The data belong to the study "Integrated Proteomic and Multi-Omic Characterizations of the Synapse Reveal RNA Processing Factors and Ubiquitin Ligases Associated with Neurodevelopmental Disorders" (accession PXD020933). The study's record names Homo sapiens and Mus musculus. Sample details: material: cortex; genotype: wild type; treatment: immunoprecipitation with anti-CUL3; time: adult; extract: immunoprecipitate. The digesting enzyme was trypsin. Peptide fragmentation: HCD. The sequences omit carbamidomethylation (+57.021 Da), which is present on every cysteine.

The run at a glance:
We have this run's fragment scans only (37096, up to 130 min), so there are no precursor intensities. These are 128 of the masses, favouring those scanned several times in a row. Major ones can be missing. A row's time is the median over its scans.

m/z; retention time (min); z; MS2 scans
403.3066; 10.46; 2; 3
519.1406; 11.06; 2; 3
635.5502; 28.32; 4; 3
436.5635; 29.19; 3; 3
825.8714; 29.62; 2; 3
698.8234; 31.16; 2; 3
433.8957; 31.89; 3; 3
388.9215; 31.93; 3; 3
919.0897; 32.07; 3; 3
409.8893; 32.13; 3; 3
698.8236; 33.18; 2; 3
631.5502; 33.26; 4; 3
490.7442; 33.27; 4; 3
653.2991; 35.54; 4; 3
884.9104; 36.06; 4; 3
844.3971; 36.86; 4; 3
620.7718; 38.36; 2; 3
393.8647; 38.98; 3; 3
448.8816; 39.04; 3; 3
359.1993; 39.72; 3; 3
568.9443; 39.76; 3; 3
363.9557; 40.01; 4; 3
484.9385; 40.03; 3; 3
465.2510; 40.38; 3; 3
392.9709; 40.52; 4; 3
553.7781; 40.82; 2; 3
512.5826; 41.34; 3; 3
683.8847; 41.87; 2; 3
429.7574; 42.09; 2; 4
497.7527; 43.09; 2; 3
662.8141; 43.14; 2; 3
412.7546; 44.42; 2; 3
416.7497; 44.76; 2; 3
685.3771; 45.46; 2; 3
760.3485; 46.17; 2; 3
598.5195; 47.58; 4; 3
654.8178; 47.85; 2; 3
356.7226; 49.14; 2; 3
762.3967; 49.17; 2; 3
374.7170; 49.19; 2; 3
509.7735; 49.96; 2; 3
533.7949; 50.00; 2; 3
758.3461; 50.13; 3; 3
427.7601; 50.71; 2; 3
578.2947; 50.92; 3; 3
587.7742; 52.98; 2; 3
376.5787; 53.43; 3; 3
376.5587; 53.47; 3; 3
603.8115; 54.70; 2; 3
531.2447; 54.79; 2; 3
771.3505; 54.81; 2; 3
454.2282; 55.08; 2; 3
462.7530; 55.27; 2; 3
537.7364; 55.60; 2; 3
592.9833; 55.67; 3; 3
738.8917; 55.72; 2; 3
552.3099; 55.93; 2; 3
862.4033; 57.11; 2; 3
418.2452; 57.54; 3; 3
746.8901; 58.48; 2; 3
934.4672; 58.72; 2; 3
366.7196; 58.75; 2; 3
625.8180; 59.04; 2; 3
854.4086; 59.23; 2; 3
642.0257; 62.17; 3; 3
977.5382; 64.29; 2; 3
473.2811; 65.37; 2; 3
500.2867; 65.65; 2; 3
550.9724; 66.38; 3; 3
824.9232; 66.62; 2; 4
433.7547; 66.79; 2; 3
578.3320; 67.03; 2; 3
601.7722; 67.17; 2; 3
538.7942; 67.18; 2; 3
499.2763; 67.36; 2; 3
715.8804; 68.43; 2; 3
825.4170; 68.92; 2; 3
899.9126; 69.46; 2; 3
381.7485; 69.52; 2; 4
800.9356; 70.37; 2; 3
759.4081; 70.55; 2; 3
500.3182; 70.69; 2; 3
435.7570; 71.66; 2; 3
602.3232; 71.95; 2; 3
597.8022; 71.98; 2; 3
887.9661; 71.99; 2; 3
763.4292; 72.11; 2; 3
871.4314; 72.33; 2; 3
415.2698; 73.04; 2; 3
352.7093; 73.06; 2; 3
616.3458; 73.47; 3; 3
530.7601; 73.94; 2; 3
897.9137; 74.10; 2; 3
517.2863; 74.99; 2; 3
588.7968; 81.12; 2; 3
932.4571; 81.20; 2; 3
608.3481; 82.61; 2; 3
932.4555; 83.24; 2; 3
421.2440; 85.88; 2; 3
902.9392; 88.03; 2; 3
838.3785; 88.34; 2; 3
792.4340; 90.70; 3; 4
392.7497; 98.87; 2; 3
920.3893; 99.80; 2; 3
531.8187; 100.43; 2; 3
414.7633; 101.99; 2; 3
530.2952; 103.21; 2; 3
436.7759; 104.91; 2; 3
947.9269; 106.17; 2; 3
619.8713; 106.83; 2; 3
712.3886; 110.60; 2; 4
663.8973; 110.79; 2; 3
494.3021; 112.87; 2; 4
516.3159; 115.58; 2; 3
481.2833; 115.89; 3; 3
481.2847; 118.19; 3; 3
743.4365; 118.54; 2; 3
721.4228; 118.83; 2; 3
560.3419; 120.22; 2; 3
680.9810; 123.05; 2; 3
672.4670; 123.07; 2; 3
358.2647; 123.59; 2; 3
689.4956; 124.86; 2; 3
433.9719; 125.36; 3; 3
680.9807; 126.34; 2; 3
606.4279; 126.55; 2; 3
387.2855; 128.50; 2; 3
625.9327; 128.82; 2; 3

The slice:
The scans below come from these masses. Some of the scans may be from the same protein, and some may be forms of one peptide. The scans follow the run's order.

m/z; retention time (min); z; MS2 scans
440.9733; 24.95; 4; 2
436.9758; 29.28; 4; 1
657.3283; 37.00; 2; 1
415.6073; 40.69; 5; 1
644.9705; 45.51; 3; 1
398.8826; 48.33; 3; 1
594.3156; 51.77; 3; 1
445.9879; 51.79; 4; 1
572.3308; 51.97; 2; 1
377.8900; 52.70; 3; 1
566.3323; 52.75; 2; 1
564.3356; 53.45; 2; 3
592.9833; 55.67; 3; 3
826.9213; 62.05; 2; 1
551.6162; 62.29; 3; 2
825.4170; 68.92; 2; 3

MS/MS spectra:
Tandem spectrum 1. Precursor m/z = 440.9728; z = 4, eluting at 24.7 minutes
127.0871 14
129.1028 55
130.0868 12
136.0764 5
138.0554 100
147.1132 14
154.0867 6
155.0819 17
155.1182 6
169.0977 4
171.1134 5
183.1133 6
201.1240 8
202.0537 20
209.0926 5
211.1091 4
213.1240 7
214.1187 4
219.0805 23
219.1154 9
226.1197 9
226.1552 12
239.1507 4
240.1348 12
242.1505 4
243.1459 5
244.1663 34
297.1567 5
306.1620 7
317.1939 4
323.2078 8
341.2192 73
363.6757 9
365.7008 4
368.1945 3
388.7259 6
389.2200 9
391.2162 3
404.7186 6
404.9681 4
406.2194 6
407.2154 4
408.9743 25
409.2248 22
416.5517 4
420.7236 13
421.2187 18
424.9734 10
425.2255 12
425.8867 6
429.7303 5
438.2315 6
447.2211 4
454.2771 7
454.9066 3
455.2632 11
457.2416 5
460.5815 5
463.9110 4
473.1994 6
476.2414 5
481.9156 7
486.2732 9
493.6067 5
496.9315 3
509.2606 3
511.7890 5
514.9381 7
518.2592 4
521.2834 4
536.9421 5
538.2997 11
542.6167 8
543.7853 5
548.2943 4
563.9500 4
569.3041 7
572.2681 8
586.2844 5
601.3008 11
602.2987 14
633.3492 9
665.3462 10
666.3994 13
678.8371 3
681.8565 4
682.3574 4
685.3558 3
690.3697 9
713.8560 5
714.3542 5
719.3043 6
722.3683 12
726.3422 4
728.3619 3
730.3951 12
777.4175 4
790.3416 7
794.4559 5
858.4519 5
Annotation:
y1 147.1132
y2 244.1663
y3 341.2192
y3^2 171.1134
y4 455.2632
y5 602.2987
y6 730.3951
y6^2 365.7008
y7 858.4519
y7^2 429.7303
y8^2 486.2732
y9^2 543.7853
y10^2 601.3008
y11^2 665.3462
y12^2 722.3683
y12^3 481.9156
y13^3 514.9381
y14^3 563.9500
b2 219.0805
b7 790.3416
y1-H2O 129.1028
y1-NH3 130.0868
y2-H2O 226.1552
y3-H2O 323.2078
y4-NH3 438.2315
y5-CH4SO 538.2997
y6-CH4SO 666.3994
y7-CH4SO 794.4559
y7-NH3^2 421.2187
y9-CH4SO^2 511.7890
y10-CH4SO^2 569.3041
y11-CH4SO^2 633.3492
y12-CH4SO^2 690.3697
y12-NH3^2 713.8560
b2-CH4SO 155.0819
b4-CH4SO 368.1945
b7-CH4SO 726.3422
precursor-CH4SO^4 424.9734
VNKD internal 457.2416
NKDD internal 473.1994
precursor-CH4SO^4 isotope 425.2255
y12-NH3^2 isotope 714.3542
ID: AM[Oxidation]VNKDDIQKM[Oxidation]NPPK, very strong, 99%
Source protein: Myosin-10 (Myh10, Q61879)

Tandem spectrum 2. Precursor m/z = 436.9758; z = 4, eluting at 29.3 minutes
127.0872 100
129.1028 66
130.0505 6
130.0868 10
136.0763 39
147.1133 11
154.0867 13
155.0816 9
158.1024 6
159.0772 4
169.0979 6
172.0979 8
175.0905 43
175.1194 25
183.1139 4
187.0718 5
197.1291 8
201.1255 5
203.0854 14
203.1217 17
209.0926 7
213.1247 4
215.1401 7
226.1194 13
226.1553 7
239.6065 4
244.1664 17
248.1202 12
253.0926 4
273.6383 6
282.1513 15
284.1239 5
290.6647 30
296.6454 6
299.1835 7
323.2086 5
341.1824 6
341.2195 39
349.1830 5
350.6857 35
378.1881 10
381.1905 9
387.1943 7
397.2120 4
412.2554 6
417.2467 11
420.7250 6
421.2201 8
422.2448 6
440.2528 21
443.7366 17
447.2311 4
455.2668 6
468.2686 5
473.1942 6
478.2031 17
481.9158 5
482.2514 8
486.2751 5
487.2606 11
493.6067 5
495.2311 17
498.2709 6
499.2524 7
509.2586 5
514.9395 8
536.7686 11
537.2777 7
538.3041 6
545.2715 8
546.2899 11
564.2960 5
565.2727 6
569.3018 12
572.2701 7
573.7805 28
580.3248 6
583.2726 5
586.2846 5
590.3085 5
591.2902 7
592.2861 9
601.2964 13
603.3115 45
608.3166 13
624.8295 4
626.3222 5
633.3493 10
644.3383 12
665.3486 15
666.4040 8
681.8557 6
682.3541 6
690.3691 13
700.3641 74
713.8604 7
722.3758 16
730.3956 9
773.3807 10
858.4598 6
Compared with scan 1, the neutral mass is about 15.99 Da lighter. Recurring here: scan 1's y6, y7, y8^2, y10^2, y11^2, y12^2, y12^3 and y13^3.
Annotation:
y1 147.1133
y2 244.1664
y3 341.2195
y4 455.2668
y6 730.3956
y7 858.4598
y8^2 486.2751
y10^2 601.2964
y11^2 665.3486
y12^2 722.3758
y12^3 481.9158
y13^3 514.9395
b2 203.0854
y1-H2O 129.1028
y1-NH3 130.0868
y2-H2O 226.1553
y3-H2O 323.2086
y5-CH4SO 538.3041
y7-NH3^2 421.2201
y10-CH4SO^2 569.3018
y11-CH4SO^2 633.3493
y12-CH4SO^2 690.3691
y12-NH3^2 713.8604
a2 175.0905
y12^3 isotope 482.2514
ID: AMVNKDDIQKM[Oxidation]NPPK, very strong, 99%
Source protein: Myosin-10 (Myh10, Q61879)
Apparently also in the isolation window: KDHNIPGELER/3 at m/z 436.56, with y1 175.1194, b3 381.1905, y3 417.2467, b4 495.2311, y4 546.2899, y5 603.3115, b5 608.3166, y6 700.3641

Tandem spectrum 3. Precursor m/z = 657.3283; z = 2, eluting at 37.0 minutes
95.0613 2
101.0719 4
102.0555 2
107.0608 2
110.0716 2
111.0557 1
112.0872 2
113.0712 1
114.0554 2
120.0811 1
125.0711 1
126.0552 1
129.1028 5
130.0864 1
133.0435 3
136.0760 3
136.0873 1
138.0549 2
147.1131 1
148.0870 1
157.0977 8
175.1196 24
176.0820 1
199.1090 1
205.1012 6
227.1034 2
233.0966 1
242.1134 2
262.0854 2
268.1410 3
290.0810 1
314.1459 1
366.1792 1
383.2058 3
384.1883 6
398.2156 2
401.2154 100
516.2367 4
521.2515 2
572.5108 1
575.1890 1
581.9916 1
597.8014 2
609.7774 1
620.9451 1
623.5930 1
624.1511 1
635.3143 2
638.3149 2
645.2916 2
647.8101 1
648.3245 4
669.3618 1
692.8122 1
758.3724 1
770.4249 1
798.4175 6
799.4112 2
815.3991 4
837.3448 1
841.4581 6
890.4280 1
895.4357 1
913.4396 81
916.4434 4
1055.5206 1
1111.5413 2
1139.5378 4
Annotation:
y1 175.1196
y3 401.2154
y4 516.2367
y5 645.2916
y6 758.3724
y7 815.3991
y8 916.4434
b1 114.0554
b2 242.1134
b3 398.2156
b6 669.3618
b7 798.4175
b8 913.4396
b10 1139.5378
y3-H2O 383.2058
y3-NH3 384.1883
y5-H2O^2 314.1459
y9-NH3 1055.5206
b8-H2O 895.4357
a10 1111.5413
precursor-H2O^2 648.3245
PE-CO internal 199.1090
PE internal 227.1034
immonium Q 101.0719
immonium E 102.0555
immonium R-NH3 112.0872
ID: [Acetyl]-AQRTGLEDPER, very strong, 99%
Source protein: Myosin-10 (Myh10, Q61879)

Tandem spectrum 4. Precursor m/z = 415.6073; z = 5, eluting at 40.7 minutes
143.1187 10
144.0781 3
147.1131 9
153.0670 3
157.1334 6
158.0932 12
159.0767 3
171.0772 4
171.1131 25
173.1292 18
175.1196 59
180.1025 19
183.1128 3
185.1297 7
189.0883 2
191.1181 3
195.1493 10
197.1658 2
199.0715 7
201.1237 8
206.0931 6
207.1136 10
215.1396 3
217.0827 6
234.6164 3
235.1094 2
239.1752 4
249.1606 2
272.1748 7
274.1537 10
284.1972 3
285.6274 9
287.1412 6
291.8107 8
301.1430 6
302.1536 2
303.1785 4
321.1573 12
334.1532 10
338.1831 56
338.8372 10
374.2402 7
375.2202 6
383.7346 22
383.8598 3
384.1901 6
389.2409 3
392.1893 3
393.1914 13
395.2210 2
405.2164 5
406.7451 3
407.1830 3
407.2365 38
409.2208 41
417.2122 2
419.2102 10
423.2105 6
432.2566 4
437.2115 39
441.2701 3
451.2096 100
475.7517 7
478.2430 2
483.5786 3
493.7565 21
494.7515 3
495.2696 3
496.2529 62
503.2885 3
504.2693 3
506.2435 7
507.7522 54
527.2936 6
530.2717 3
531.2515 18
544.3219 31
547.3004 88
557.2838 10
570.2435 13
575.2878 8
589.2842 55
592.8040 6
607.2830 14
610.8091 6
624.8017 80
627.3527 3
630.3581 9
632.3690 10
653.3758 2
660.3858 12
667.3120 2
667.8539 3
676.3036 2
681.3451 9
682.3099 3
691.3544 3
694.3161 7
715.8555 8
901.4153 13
Annotation:
y1 175.1196
y2 338.1831
y3 409.2208
y4 496.2529
b3 423.2105
b4 570.2435
b4^2 285.6274
b5^2 334.1532
b7 901.4153
b7^2 451.2096
b7^3 301.1430
b8^2 507.7522
b8^3 338.8372
b9^2 589.2842
b9^3 393.1914
b10^2 624.8017
b11^2 681.3451
b12^3 483.5786
y1-NH3 158.0932
y2-NH3 321.1573
y4-H2O 478.2430
y5-H2O 607.2830
y6-H2O 694.3161
b12-H2O^2 715.8555
AI-CO internal 157.1334
SA internal 159.0767
IS-CO internal 173.1292
IS-H2O internal 183.1128
AI internal 185.1297
SE-CO internal 189.0883
SE-H2O internal 199.0715
IS internal 201.1237
YA-CO internal 207.1136
SE internal 217.0827
YA internal 235.1094
ID: RHEM[Oxidation]PPHIYAISESAYR isolated at M+1, very strong, 99%
Source protein: Myosin-10 (Myh10, Q61879)

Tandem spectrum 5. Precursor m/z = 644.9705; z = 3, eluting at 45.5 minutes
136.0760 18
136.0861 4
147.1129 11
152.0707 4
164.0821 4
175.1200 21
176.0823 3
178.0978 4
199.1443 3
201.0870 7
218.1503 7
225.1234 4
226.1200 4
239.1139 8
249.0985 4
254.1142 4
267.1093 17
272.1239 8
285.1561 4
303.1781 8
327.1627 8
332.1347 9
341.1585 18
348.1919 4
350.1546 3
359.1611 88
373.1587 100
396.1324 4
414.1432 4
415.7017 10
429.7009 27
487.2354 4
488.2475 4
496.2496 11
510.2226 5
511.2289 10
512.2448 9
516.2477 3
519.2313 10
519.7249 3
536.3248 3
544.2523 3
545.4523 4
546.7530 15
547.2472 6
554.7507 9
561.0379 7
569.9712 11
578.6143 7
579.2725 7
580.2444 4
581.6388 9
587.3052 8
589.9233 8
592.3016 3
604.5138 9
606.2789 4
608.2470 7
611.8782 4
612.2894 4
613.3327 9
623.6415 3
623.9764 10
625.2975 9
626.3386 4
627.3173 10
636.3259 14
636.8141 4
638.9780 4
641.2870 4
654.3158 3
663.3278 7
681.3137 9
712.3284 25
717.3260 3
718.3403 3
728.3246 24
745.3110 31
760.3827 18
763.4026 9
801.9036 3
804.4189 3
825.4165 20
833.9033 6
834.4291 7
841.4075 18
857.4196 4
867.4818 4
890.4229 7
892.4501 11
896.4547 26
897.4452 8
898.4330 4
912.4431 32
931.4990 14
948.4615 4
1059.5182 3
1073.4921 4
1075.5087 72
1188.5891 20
Annotation: -
ID: not identified

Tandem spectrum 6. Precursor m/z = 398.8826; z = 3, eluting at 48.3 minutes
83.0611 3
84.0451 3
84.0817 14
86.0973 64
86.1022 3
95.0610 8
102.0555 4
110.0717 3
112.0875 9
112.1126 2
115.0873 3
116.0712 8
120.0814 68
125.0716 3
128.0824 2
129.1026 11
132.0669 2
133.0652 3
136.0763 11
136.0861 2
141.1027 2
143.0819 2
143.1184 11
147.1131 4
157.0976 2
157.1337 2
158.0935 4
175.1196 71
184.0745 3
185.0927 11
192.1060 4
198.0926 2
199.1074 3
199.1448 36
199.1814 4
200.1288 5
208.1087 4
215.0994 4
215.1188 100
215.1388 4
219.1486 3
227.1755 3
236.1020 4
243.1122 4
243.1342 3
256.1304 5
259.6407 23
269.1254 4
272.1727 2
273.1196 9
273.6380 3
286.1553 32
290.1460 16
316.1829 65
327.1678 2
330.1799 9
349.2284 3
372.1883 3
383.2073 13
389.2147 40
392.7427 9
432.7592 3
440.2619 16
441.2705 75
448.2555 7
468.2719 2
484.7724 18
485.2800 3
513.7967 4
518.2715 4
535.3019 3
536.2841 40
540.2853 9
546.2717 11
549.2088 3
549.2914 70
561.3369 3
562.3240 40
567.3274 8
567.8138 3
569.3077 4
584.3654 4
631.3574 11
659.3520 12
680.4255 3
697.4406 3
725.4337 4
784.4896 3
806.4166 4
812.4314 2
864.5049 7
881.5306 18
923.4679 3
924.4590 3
Annotation:
y1 175.1196
y2 290.1460
y3 389.2147
y4 536.2841
y6 812.4314
y7^2 484.7724
y8^2 549.2914
b3 383.2073
b3^2 192.1060
b4 546.2717
b4^2 273.6380
b5 659.3520
b5^2 330.1799
b6 806.4166
y1-NH3 158.0935
y2-NH3 273.1196
y3-NH3 372.1883
y4-H2O 518.2715
y4-H2O^2 259.6407
y5-H2O 631.3574
y5-H2O^2 316.1829
y8-H2O^2 540.2853
a2 199.1074
immonium E-H2O 84.0451
immonium L/I 86.0973
immonium E 102.0555
immonium R-NH3 112.0875
immonium F 120.0814
immonium Y 136.0763
ID: PERYLFVDR, very strong, 99%
Source protein: Myosin-10 (Myh10, Q61879)

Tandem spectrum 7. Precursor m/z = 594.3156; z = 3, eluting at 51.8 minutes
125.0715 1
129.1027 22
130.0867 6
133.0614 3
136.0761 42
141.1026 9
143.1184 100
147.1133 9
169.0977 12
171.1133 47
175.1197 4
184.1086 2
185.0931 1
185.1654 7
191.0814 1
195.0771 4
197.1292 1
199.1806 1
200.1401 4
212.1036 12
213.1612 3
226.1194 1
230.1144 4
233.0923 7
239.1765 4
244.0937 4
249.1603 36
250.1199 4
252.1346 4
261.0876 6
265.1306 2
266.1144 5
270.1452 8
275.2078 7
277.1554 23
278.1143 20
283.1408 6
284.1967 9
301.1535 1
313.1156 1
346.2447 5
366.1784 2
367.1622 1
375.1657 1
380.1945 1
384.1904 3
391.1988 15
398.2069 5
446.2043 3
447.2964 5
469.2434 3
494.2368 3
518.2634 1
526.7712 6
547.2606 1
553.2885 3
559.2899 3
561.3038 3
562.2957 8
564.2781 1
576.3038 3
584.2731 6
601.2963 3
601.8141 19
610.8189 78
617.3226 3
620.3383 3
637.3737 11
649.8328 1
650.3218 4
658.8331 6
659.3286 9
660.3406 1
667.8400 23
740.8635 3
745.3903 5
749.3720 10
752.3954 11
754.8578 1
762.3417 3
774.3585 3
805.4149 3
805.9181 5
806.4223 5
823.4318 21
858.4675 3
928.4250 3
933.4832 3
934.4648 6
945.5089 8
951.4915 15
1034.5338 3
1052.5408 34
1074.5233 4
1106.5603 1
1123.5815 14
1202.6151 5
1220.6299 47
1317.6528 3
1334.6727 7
Annotation:
y1 147.1133
y2 275.2078
y3 346.2447
y4 447.2964
y5 637.3737
y6 752.3954
y7 823.4318
y8 951.4915
y9 1052.5408
y9^2 526.7712
y10 1123.5815
y10^2 562.2957
y11 1220.6299
y11^2 610.8189
y12 1334.6727
y12^2 667.8400
y13^2 749.3720
y14^2 805.9181
b2 171.1133
b3 284.1967
b5 561.3038
y1-H2O 129.1027
y1-NH3 130.0867
y5-NH3 620.3383
y7-H2O 805.4149
y8-H2O 933.4832
y8-NH3 934.4648
y9-H2O 1034.5338
y9-NH3^2 518.2634
y10-NH3 1106.5603
y10-H2O^2 553.2885
y11-H2O 1202.6151
y11-H2O^2 601.8141
y12-NH3 1317.6528
y12-H2O^2 658.8331
y12-NH3^2 659.3286
y13-NH3^2 740.8635
a2 143.1184
PA-CO internal 141.1026
PA internal 169.0977
NP-CO internal 184.1086
VI-CO internal 185.1654
AK internal 200.1401
NP internal 212.1036
VI internal 213.1612
TQ internal 230.1144
IY-CO internal 249.1603
YN-CO internal 250.1199
PAT-H2O internal 252.1346
PAT internal 270.1452
IY internal 277.1554
YN internal 278.1143
NPA internal 283.1408
ATQ internal 301.1535
YNP internal 375.1657
NPAT internal 384.1904
IYN internal 391.1988
PATQ internal 398.2069
YNPA internal 446.2043
PATQA internal 469.2434
PATQAD internal 584.2731
immonium Y 136.0761
y14^2 isotope 806.4223
ID: AVIYNPATQADW[Trp->Kynurenin]TAKK, strong, 90%
Source protein: Myosin-10 (Myh10, Q61879)

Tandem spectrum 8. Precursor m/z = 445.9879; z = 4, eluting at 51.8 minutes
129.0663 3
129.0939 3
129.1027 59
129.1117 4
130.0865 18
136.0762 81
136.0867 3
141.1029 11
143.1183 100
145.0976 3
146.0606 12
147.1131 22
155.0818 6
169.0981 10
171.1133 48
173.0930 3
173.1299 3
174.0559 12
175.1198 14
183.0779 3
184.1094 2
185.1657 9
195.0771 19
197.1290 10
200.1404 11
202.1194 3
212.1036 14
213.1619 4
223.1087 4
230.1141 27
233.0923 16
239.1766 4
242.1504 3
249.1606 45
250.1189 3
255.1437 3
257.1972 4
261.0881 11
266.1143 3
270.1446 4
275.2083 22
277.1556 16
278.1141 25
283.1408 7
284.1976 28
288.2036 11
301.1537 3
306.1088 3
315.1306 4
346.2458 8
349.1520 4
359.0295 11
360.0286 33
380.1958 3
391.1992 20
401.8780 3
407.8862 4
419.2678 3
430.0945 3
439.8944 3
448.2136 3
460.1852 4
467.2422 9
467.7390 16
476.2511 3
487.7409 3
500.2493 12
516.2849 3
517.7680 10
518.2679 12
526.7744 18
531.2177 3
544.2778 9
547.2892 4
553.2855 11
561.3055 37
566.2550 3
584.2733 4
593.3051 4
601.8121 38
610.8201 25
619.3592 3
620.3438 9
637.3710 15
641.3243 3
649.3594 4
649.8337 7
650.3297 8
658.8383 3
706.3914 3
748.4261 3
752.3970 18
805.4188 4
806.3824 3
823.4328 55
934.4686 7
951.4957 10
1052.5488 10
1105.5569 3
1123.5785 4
The same neutral mass as scan 7, at another charge and at about the same time. The peaks in common include that scan's y5, y6, y7, y8, y9, y9^2, y10 and y11^2.
Annotation:
y1 147.1131
y2 275.2083
y3 346.2458
y5 637.3710
y6 752.3970
y7 823.4328
y8 951.4957
y8^2 476.2511
y9 1052.5488
y9^2 526.7744
y10 1123.5785
y11^2 610.8201
b2 171.1133
b3 284.1976
b5 561.3055
y1-H2O 129.1027
y1-NH3 130.0865
y2-H2O 257.1972
y5-H2O 619.3592
y5-NH3 620.3438
y7-H2O 805.4188
y8-NH3 934.4686
y8-H2O^2 467.2422
y8-NH3^2 467.7390
y9-H2O^2 517.7680
y10-H2O 1105.5569
y10-H2O^2 553.2855
y11-H2O^2 601.8121
y12-H2O^2 658.8383
b5-NH3 544.2778
a2 143.1183
PA-CO internal 141.1029
AT-CO internal 145.0976
AT-H2O internal 155.0818
PA internal 169.0981
AT internal 173.0930
NP-CO internal 184.1094
VI-CO internal 185.1657
AK internal 200.1404
TQ-CO internal 202.1194
NP internal 212.1036
VI internal 213.1619
TQ internal 230.1141
IY-CO internal 249.1606
YN-CO internal 250.1189
PAT internal 270.1446
IY internal 277.1556
YN internal 278.1141
NPA internal 283.1408
ATQ internal 301.1537
DW[Trp->Kynurenin] internal 306.1088
QAD internal 315.1306
IYN internal 391.1992
PATQAD internal 584.2733
immonium Y 136.0762
y9-H2O^2 isotope 518.2679
ID: AVIYNPATQADW[Trp->Kynurenin]TAKK, strong, 90%
Source protein: Myosin-10 (Myh10, Q61879)

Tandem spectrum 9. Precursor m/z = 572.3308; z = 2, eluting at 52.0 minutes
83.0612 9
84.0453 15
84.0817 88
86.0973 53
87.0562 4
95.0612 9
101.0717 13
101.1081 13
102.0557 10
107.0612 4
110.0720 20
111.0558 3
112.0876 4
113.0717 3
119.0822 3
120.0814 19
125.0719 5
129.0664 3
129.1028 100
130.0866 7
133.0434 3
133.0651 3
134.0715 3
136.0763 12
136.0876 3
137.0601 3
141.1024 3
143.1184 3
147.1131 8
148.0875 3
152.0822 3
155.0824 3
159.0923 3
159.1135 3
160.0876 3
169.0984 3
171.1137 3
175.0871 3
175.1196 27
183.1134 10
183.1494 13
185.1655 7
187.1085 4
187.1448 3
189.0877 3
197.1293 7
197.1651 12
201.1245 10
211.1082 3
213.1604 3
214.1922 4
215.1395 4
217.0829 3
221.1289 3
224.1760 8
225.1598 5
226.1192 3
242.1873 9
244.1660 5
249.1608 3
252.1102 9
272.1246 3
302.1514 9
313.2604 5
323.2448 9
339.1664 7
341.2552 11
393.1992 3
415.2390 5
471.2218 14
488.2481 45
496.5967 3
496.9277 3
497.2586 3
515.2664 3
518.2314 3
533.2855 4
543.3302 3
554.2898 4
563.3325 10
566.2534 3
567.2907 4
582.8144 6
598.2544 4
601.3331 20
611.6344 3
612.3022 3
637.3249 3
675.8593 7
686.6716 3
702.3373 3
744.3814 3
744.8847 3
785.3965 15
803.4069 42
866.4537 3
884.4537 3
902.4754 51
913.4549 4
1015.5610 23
Annotation:
y1 175.1196
y4 488.2481
y5 601.3331
y6 803.4069
y7 902.4754
y8 1015.5610
b2 242.1873
b3 341.2552
b4 543.3302
y4-NH3 471.2218
y6-H2O 785.3965
y6-H2O^2 393.1992
b2-H2O 224.1760
b2-NH3 225.1598
b3-H2O 323.2448
a1 101.1081
a2 214.1922
a3 313.2604
LVW[Oxidation] internal 415.2390
immonium E-H2O 84.0453
immonium K-NH3 84.0817
immonium L/I 86.0973
immonium E 102.0557
immonium R-NH3 112.0876
immonium W 159.0923
ID: KLVW[Oxidation]IPSER, strong, 90%
Source protein: Myosin-10 (Myh10, Q61879)

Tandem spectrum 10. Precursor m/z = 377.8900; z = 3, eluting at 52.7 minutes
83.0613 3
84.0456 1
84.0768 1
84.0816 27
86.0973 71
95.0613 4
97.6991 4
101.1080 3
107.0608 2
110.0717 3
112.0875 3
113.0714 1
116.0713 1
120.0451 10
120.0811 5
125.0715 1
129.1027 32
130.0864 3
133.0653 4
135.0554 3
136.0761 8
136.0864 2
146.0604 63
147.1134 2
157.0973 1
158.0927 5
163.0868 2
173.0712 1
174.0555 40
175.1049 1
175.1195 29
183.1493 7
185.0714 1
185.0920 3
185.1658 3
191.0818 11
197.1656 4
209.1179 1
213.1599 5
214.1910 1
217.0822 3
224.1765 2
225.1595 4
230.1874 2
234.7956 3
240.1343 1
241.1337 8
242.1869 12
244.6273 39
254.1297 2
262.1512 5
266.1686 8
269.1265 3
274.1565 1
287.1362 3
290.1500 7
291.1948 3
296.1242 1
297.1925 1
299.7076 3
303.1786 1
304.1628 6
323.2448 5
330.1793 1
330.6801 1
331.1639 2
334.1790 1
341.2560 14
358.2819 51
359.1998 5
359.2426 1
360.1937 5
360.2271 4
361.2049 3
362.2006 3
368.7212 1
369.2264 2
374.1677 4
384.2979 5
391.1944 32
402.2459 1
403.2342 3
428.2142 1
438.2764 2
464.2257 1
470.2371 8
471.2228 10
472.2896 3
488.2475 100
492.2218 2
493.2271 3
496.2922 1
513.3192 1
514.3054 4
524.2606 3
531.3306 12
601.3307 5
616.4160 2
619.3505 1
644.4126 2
Compared with scan 9, this peptide measures about 12.00 Da lighter. Recurring here: scan 9's b2, b3, y1, y4 and y5. Moved by the same mass: that scan's b4 to 531.3306.
Annotation:
y1 175.1195
y2 304.1628
y3 391.1944
y4 488.2475
y4^2 244.6273
y5 601.3307
b2 242.1869
b3 341.2560
b4 531.3306
b4^2 266.1686
b5 644.4126
y1-NH3 158.0927
y2-NH3 287.1362
y3-NH3 374.1677
y4-H2O 470.2371
y4-NH3 471.2228
b2-H2O 224.1765
b2-NH3 225.1595
b3-H2O 323.2448
b4-H2O 513.3192
b4-NH3 514.3054
a1 101.1080
a2 214.1910
a5 616.4160
PS-CO internal 157.0973
PS internal 185.0920
LV-CO internal 185.1658
LV internal 213.1599
SE internal 217.0822
VW[Trp->Kynurenin] internal 290.1500
LVW[Trp->Kynurenin] internal 403.2342
immonium E-H2O 84.0456
immonium K-NH3 84.0816
immonium L/I 86.0973
immonium R-NH3 112.0875
ID: KLVW[Trp->Kynurenin]IPSER, strong, 90%
Source protein: Myosin-10 (Myh10, Q61879)

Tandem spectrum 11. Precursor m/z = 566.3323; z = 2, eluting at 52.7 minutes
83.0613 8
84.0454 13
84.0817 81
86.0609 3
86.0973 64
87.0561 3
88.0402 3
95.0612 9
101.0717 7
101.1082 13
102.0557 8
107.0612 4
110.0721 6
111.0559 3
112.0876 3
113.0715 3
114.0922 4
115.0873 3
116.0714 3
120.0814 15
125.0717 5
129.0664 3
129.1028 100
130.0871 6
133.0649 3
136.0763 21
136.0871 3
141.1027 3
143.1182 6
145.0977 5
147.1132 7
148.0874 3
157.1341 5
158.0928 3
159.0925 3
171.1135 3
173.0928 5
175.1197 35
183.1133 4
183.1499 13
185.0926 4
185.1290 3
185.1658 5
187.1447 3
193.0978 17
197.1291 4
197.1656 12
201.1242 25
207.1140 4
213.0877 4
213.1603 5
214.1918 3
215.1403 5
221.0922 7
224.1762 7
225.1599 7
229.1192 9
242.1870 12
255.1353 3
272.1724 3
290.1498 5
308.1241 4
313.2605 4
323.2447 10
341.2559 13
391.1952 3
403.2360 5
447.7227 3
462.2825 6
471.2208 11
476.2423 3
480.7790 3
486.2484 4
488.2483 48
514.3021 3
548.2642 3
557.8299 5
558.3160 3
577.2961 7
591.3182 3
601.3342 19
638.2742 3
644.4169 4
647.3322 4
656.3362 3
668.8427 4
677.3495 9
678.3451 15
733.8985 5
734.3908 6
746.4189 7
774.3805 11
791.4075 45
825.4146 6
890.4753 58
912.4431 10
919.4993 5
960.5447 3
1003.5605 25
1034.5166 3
The same neutral mass as scan 10, at another charge and at about the same time. The peaks in common include scan 10's b2, b3, b5, y1, y3, y4 and y5.
Annotation:
y1 175.1197
y3 391.1952
y4 488.2483
y5 601.3342
y6 791.4075
y7 890.4753
y8 1003.5605
b2 242.1870
b3 341.2559
b5 644.4169
y1-NH3 158.0928
y4-NH3 471.2208
y6-NH3 774.3805
b2-H2O 224.1762
b2-NH3 225.1599
b3-H2O 323.2447
b4-NH3 514.3021
a1 101.1082
a2 214.1918
a3 313.2605
LVW[Trp->Kynurenin] internal 403.2360
immonium E-H2O 84.0454
immonium K-NH3 84.0817
immonium L/I 86.0973
immonium E 102.0557
immonium R-NH3 112.0876
immonium W 159.0925
ID: KLVW[Trp->Kynurenin]IPSER, strong, 90%
Source protein: Myosin-10 (Myh10, Q61879)

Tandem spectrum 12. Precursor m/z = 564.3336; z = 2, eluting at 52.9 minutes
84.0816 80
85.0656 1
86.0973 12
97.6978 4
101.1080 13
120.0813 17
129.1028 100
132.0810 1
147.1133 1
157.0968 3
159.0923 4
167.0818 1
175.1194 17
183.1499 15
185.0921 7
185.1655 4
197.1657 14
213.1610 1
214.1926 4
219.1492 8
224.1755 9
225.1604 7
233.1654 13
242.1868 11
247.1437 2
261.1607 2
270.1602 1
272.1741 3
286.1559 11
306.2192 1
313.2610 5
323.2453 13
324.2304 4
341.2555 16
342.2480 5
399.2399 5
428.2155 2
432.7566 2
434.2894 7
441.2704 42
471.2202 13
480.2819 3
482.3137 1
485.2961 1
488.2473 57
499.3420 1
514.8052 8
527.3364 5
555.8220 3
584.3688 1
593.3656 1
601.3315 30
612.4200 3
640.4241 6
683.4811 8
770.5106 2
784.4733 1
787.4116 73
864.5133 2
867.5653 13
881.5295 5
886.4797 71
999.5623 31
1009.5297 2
Relative to scan 10, the neutral mass is about 4.00 Da lighter. The peaks in common include that scan's b2, b3, y1, y4 and y5. Moved by the same mass: scan 10's b4 to 527.3364, b5 to 640.4241.
Annotation:
y1 175.1194
y4 488.2473
y5 601.3315
y6 787.4116
y7 886.4797
y8 999.5623
b2 242.1868
b3 341.2555
b4 527.3364
b5 640.4241
y4-NH3 471.2202
b2-H2O 224.1755
b2-NH3 225.1604
b3-H2O 323.2453
b3-NH3 324.2304
a1 101.1080
a2 214.1926
a3 313.2610
a4 499.3420
a5 612.4200
precursor-NH3^2 555.8220
PS-CO internal 157.0968
PS-H2O internal 167.0818
PS internal 185.0921
LV-CO internal 185.1655
LV internal 213.1610
VW internal 286.1559
LVW internal 399.2399
immonium K-NH3 84.0816
immonium L/I 86.0973
immonium W 159.0923
ID: KLVWIPSER, very strong, 99%
Source protein: Myosin-10 (Myh10, Q61879)

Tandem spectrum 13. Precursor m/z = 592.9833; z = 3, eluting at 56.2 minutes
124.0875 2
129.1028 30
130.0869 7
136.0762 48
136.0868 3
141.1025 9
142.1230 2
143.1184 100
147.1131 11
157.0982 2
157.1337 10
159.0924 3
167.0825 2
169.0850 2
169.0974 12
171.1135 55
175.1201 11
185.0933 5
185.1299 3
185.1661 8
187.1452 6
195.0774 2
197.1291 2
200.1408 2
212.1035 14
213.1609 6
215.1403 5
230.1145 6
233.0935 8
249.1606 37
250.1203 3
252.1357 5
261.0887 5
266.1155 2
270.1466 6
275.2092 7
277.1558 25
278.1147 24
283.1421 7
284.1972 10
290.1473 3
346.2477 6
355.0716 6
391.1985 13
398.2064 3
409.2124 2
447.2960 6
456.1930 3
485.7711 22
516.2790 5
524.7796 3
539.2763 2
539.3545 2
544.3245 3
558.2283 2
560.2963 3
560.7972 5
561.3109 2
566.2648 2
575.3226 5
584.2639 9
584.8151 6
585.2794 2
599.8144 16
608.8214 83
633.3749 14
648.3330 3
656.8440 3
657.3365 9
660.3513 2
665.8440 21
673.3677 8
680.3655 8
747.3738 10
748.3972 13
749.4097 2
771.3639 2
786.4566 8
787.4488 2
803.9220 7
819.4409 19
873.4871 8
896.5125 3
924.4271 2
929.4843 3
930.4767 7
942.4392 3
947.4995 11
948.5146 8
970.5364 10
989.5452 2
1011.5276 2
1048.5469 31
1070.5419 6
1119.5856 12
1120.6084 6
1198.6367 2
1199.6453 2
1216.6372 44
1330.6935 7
Compared with scan 8, the neutral mass is about 3.99 Da lighter. The peaks in common include that scan's b2, b3, b5, y1, y2 and y3. Moved by the same mass: that scan's y5 to 633.3749, y6 to 748.3972, y7 to 819.4409, y8 to 947.4995, y9 to 1048.5469.
Annotation:
y1 147.1131
y2 275.2092
y3 346.2477
y4 447.2960
y5 633.3749
y6 748.3972
y7 819.4409
y8 947.4995
y9 1048.5469
y9^2 524.7796
y10 1119.5856
y10^2 560.2963
y11 1216.6372
y11^2 608.8214
y12 1330.6935
y12^2 665.8440
y13^2 747.3738
y14^2 803.9220
b2 171.1135
b3 284.1972
b5 561.3109
y1-H2O 129.1028
y1-NH3 130.0869
y8-H2O 929.4843
y8-NH3 930.4767
y11-H2O 1198.6367
y11-H2O^2 599.8144
y12-H2O^2 656.8440
y12-NH3^2 657.3365
b10-H2O 1011.5276
a2 143.1184
PA-CO internal 141.1025
PA internal 169.0974
VI-CO internal 185.1661
AK internal 200.1408
NP internal 212.1035
VI internal 213.1609
TQ internal 230.1145
IY-CO internal 249.1606
YN-CO internal 250.1203
PAT-H2O internal 252.1357
PAT internal 270.1466
IY internal 277.1558
YN internal 278.1147
NPA internal 283.1421
IYN internal 391.1985
PATQ internal 398.2064
immonium Y 136.0762
immonium W 159.0924
y11-H2O isotope 1199.6453
ID: AVIYNPATQADWTAKK, very strong, 99%
Source protein: Myosin-10 (Myh10, Q61879)

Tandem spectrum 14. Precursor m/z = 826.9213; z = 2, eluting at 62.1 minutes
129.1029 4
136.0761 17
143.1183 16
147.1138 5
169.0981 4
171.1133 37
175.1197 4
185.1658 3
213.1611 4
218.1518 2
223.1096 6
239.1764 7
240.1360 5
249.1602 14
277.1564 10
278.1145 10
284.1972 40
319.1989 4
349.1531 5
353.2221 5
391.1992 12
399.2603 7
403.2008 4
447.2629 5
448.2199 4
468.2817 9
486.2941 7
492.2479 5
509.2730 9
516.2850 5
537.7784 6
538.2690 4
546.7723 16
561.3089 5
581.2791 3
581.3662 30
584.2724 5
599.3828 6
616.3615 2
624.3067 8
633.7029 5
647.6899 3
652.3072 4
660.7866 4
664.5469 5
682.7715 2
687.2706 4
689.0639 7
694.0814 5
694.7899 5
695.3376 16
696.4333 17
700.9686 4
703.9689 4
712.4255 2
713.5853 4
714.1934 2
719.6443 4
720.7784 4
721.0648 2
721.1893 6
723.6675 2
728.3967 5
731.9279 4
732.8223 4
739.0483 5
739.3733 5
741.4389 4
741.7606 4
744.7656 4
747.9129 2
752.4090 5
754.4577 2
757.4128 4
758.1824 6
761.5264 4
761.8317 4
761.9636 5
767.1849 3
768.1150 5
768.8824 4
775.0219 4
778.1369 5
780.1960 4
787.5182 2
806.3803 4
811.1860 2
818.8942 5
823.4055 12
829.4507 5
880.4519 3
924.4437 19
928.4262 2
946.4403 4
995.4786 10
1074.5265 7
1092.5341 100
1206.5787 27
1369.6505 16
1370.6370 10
Against scan 8, this peptide measures about 128.09 Da lighter. Recurring here: scan 8's b2, b3, b5 and y1. Moved by the same mass: that scan's y3 to 218.1518 (y2 here), y5 to 509.2730 (y4 here), y6 to 624.3067 (y5 here), y7 to 695.3376 (y6 here), y8 to 823.4055 (y7 here).
Annotation:
y1 147.1138
y2 218.1518
y3 319.1989
y4 509.2730
y5 624.3067
y6 695.3376
y7 823.4055
y8 924.4437
y9 995.4786
y10 1092.5341
y10^2 546.7723
y11 1206.5787
y12 1369.6505
b2 171.1133
b3 284.1972
b4 447.2629
b5 561.3089
y1-H2O 129.1029
y4-NH3 492.2479
y7-NH3 806.3803
y7-H2O^2 403.2008
y10-H2O 1074.5265
a2 143.1183
PA internal 169.0981
VI-CO internal 185.1658
VI internal 213.1611
IY-CO internal 249.1602
IY internal 277.1564
YN internal 278.1145
IYN internal 391.1992
PATQAD internal 584.2724
immonium Y 136.0761
ID: AVIYNPATQADW[Trp->Kynurenin]TAK, strong, 90%
Source protein: Myosin-10 (Myh10, Q61879)

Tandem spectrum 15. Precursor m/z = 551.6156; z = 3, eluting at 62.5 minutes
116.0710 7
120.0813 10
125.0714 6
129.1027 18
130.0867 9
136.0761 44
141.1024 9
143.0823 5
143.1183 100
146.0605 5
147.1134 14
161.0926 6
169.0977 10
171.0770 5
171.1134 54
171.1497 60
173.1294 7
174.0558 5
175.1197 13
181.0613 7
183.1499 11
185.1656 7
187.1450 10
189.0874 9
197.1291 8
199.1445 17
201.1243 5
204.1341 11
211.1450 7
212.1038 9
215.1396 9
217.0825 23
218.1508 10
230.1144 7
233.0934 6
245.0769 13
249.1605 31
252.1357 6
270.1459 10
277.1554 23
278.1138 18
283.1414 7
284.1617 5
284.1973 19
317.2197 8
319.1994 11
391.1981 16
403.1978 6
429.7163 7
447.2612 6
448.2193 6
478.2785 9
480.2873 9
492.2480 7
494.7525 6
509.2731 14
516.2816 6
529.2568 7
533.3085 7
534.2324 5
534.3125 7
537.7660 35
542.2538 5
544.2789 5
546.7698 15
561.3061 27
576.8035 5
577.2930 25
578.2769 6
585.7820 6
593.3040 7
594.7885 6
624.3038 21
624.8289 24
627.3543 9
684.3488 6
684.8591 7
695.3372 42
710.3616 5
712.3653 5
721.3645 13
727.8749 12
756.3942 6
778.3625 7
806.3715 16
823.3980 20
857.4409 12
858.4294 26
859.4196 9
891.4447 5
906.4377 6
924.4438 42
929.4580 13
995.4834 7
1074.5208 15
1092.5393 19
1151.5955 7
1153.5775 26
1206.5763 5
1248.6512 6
Same neutral mass as scan 14, in a different charge state and at about the same time. Recurring here: that scan's y5, y6, y7, y8, y9, y10, y10^2 and y11.
Annotation:
y1 147.1134
y2 218.1508
y3 319.1994
y4 509.2731
y5 624.3038
y6 695.3372
y7 823.3980
y8 924.4438
y9 995.4834
y10 1092.5393
y10^2 546.7698
y11 1206.5763
b2 171.1134
b3 284.1973
b4 447.2612
b5 561.3061
y1-H2O 129.1027
y1-NH3 130.0867
y2-NH3 201.1243
y4-NH3 492.2480
y7-NH3 806.3715
y7-H2O^2 403.1978
y8-H2O 906.4377
y10-H2O 1074.5208
y10-H2O^2 537.7660
y11-H2O^2 594.7885
b5-NH3 544.2789
b7-NH3 712.3653
a2 143.1183
a5 533.3085
PA-CO internal 141.1024
PA internal 169.0977
NP internal 212.1038
TQ internal 230.1144
IY-CO internal 249.1605
PAT-H2O internal 252.1357
PAT internal 270.1459
IY internal 277.1554
YN internal 278.1138
NPA internal 283.1414
IYN internal 391.1981
immonium Y 136.0761
ID: AVIYNPATQADW[Trp->Kynurenin]TAK, strong, 90%
Source protein: Myosin-10 (Myh10, Q61879)

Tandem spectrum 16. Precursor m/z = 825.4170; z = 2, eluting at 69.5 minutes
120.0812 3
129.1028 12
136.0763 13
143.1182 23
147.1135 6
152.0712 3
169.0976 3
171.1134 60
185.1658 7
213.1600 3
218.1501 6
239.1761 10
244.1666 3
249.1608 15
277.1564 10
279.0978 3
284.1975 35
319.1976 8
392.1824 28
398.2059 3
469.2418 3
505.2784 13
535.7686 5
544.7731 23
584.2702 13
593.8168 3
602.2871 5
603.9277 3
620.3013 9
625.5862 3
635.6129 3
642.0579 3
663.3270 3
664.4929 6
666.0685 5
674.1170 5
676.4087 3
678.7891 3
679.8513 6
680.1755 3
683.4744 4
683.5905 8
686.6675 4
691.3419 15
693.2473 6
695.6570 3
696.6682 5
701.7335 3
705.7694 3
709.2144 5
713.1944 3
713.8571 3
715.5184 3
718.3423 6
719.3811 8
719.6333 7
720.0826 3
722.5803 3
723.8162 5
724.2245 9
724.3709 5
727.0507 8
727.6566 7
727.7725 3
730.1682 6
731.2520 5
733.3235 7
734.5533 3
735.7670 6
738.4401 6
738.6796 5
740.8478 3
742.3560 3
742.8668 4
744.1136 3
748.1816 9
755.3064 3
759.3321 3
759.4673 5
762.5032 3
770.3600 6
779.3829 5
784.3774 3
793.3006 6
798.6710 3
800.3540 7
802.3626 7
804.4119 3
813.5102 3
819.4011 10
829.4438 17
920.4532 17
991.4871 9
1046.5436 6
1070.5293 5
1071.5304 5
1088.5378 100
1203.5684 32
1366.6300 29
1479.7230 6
Compared with scan 15, this peptide measures about 3.01 Da lighter. The peaks in common include that scan's b2, b3, y1, y2 and y3. Shifted by that mass: that scan's y11 to 1203.5684.
Annotation:
y1 147.1135
y2 218.1501
y3 319.1976
y4 505.2784
y5 620.3013
y6 691.3419
y7 819.4011
y8 920.4532
y9 991.4871
y10 1088.5378
y10^2 544.7731
y11 1203.5684
y11^2 602.2871
y12 1366.6300
y13 1479.7230
b2 171.1134
b3 284.1975
y1-H2O 129.1028
y10-H2O 1070.5293
y10-H2O^2 535.7686
a2 143.1182
PA internal 169.0976
VI-CO internal 185.1658
VI internal 213.1600
IY-CO internal 249.1608
IY internal 277.1564
YN[Deamidated] internal 279.0978
IYN[Deamidated] internal 392.1824
PATQ internal 398.2059
PATQA internal 469.2418
PATQAD internal 584.2702
immonium Y 136.0763
y10-H2O isotope 1071.5304
ID: AVIYN[Deamidated]PATQADWTAK, very strong, 99%
Source protein: Myosin-10 (Myh10, Q61879)

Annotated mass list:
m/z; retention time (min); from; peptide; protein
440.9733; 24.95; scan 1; AM[Oxidation]VNKDDIQKM[Oxidation]NPPK; Myh10
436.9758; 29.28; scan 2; AMVNKDDIQKM[Oxidation]NPPK; Myh10
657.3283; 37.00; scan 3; [Acetyl]-AQRTGLEDPER; Myh10
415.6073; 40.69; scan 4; RHEM[Oxidation]PPHIYAISESAYR isolated at M+1; Myh10
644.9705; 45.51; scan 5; no label; -
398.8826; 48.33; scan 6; PERYLFVDR; Myh10
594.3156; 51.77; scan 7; AVIYNPATQADW[Trp->Kynurenin]TAKK; Myh10
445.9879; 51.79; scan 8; AVIYNPATQADW[Trp->Kynurenin]TAKK; Myh10
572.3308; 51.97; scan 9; KLVW[Oxidation]IPSER; Myh10
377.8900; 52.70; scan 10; KLVW[Trp->Kynurenin]IPSER; Myh10
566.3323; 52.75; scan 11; KLVW[Trp->Kynurenin]IPSER; Myh10
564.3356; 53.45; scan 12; KLVWIPSER; Myh10
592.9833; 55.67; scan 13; AVIYNPATQADWTAKK; Myh10
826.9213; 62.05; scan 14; AVIYNPATQADW[Trp->Kynurenin]TAK; Myh10
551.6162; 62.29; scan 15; AVIYNPATQADW[Trp->Kynurenin]TAK; Myh10
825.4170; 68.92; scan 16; AVIYN[Deamidated]PATQADWTAK; Myh10

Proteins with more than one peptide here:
- Scans 1, 2, 3, 4, 6, 7, 8, 9, 10, 11, 12, 13, 14, 15 and 16: 7 peptides of Myosin-10 (Myh10, Q61879). These scans cover residues 2-42, 69-83 and 147-163 of its 1976 residues.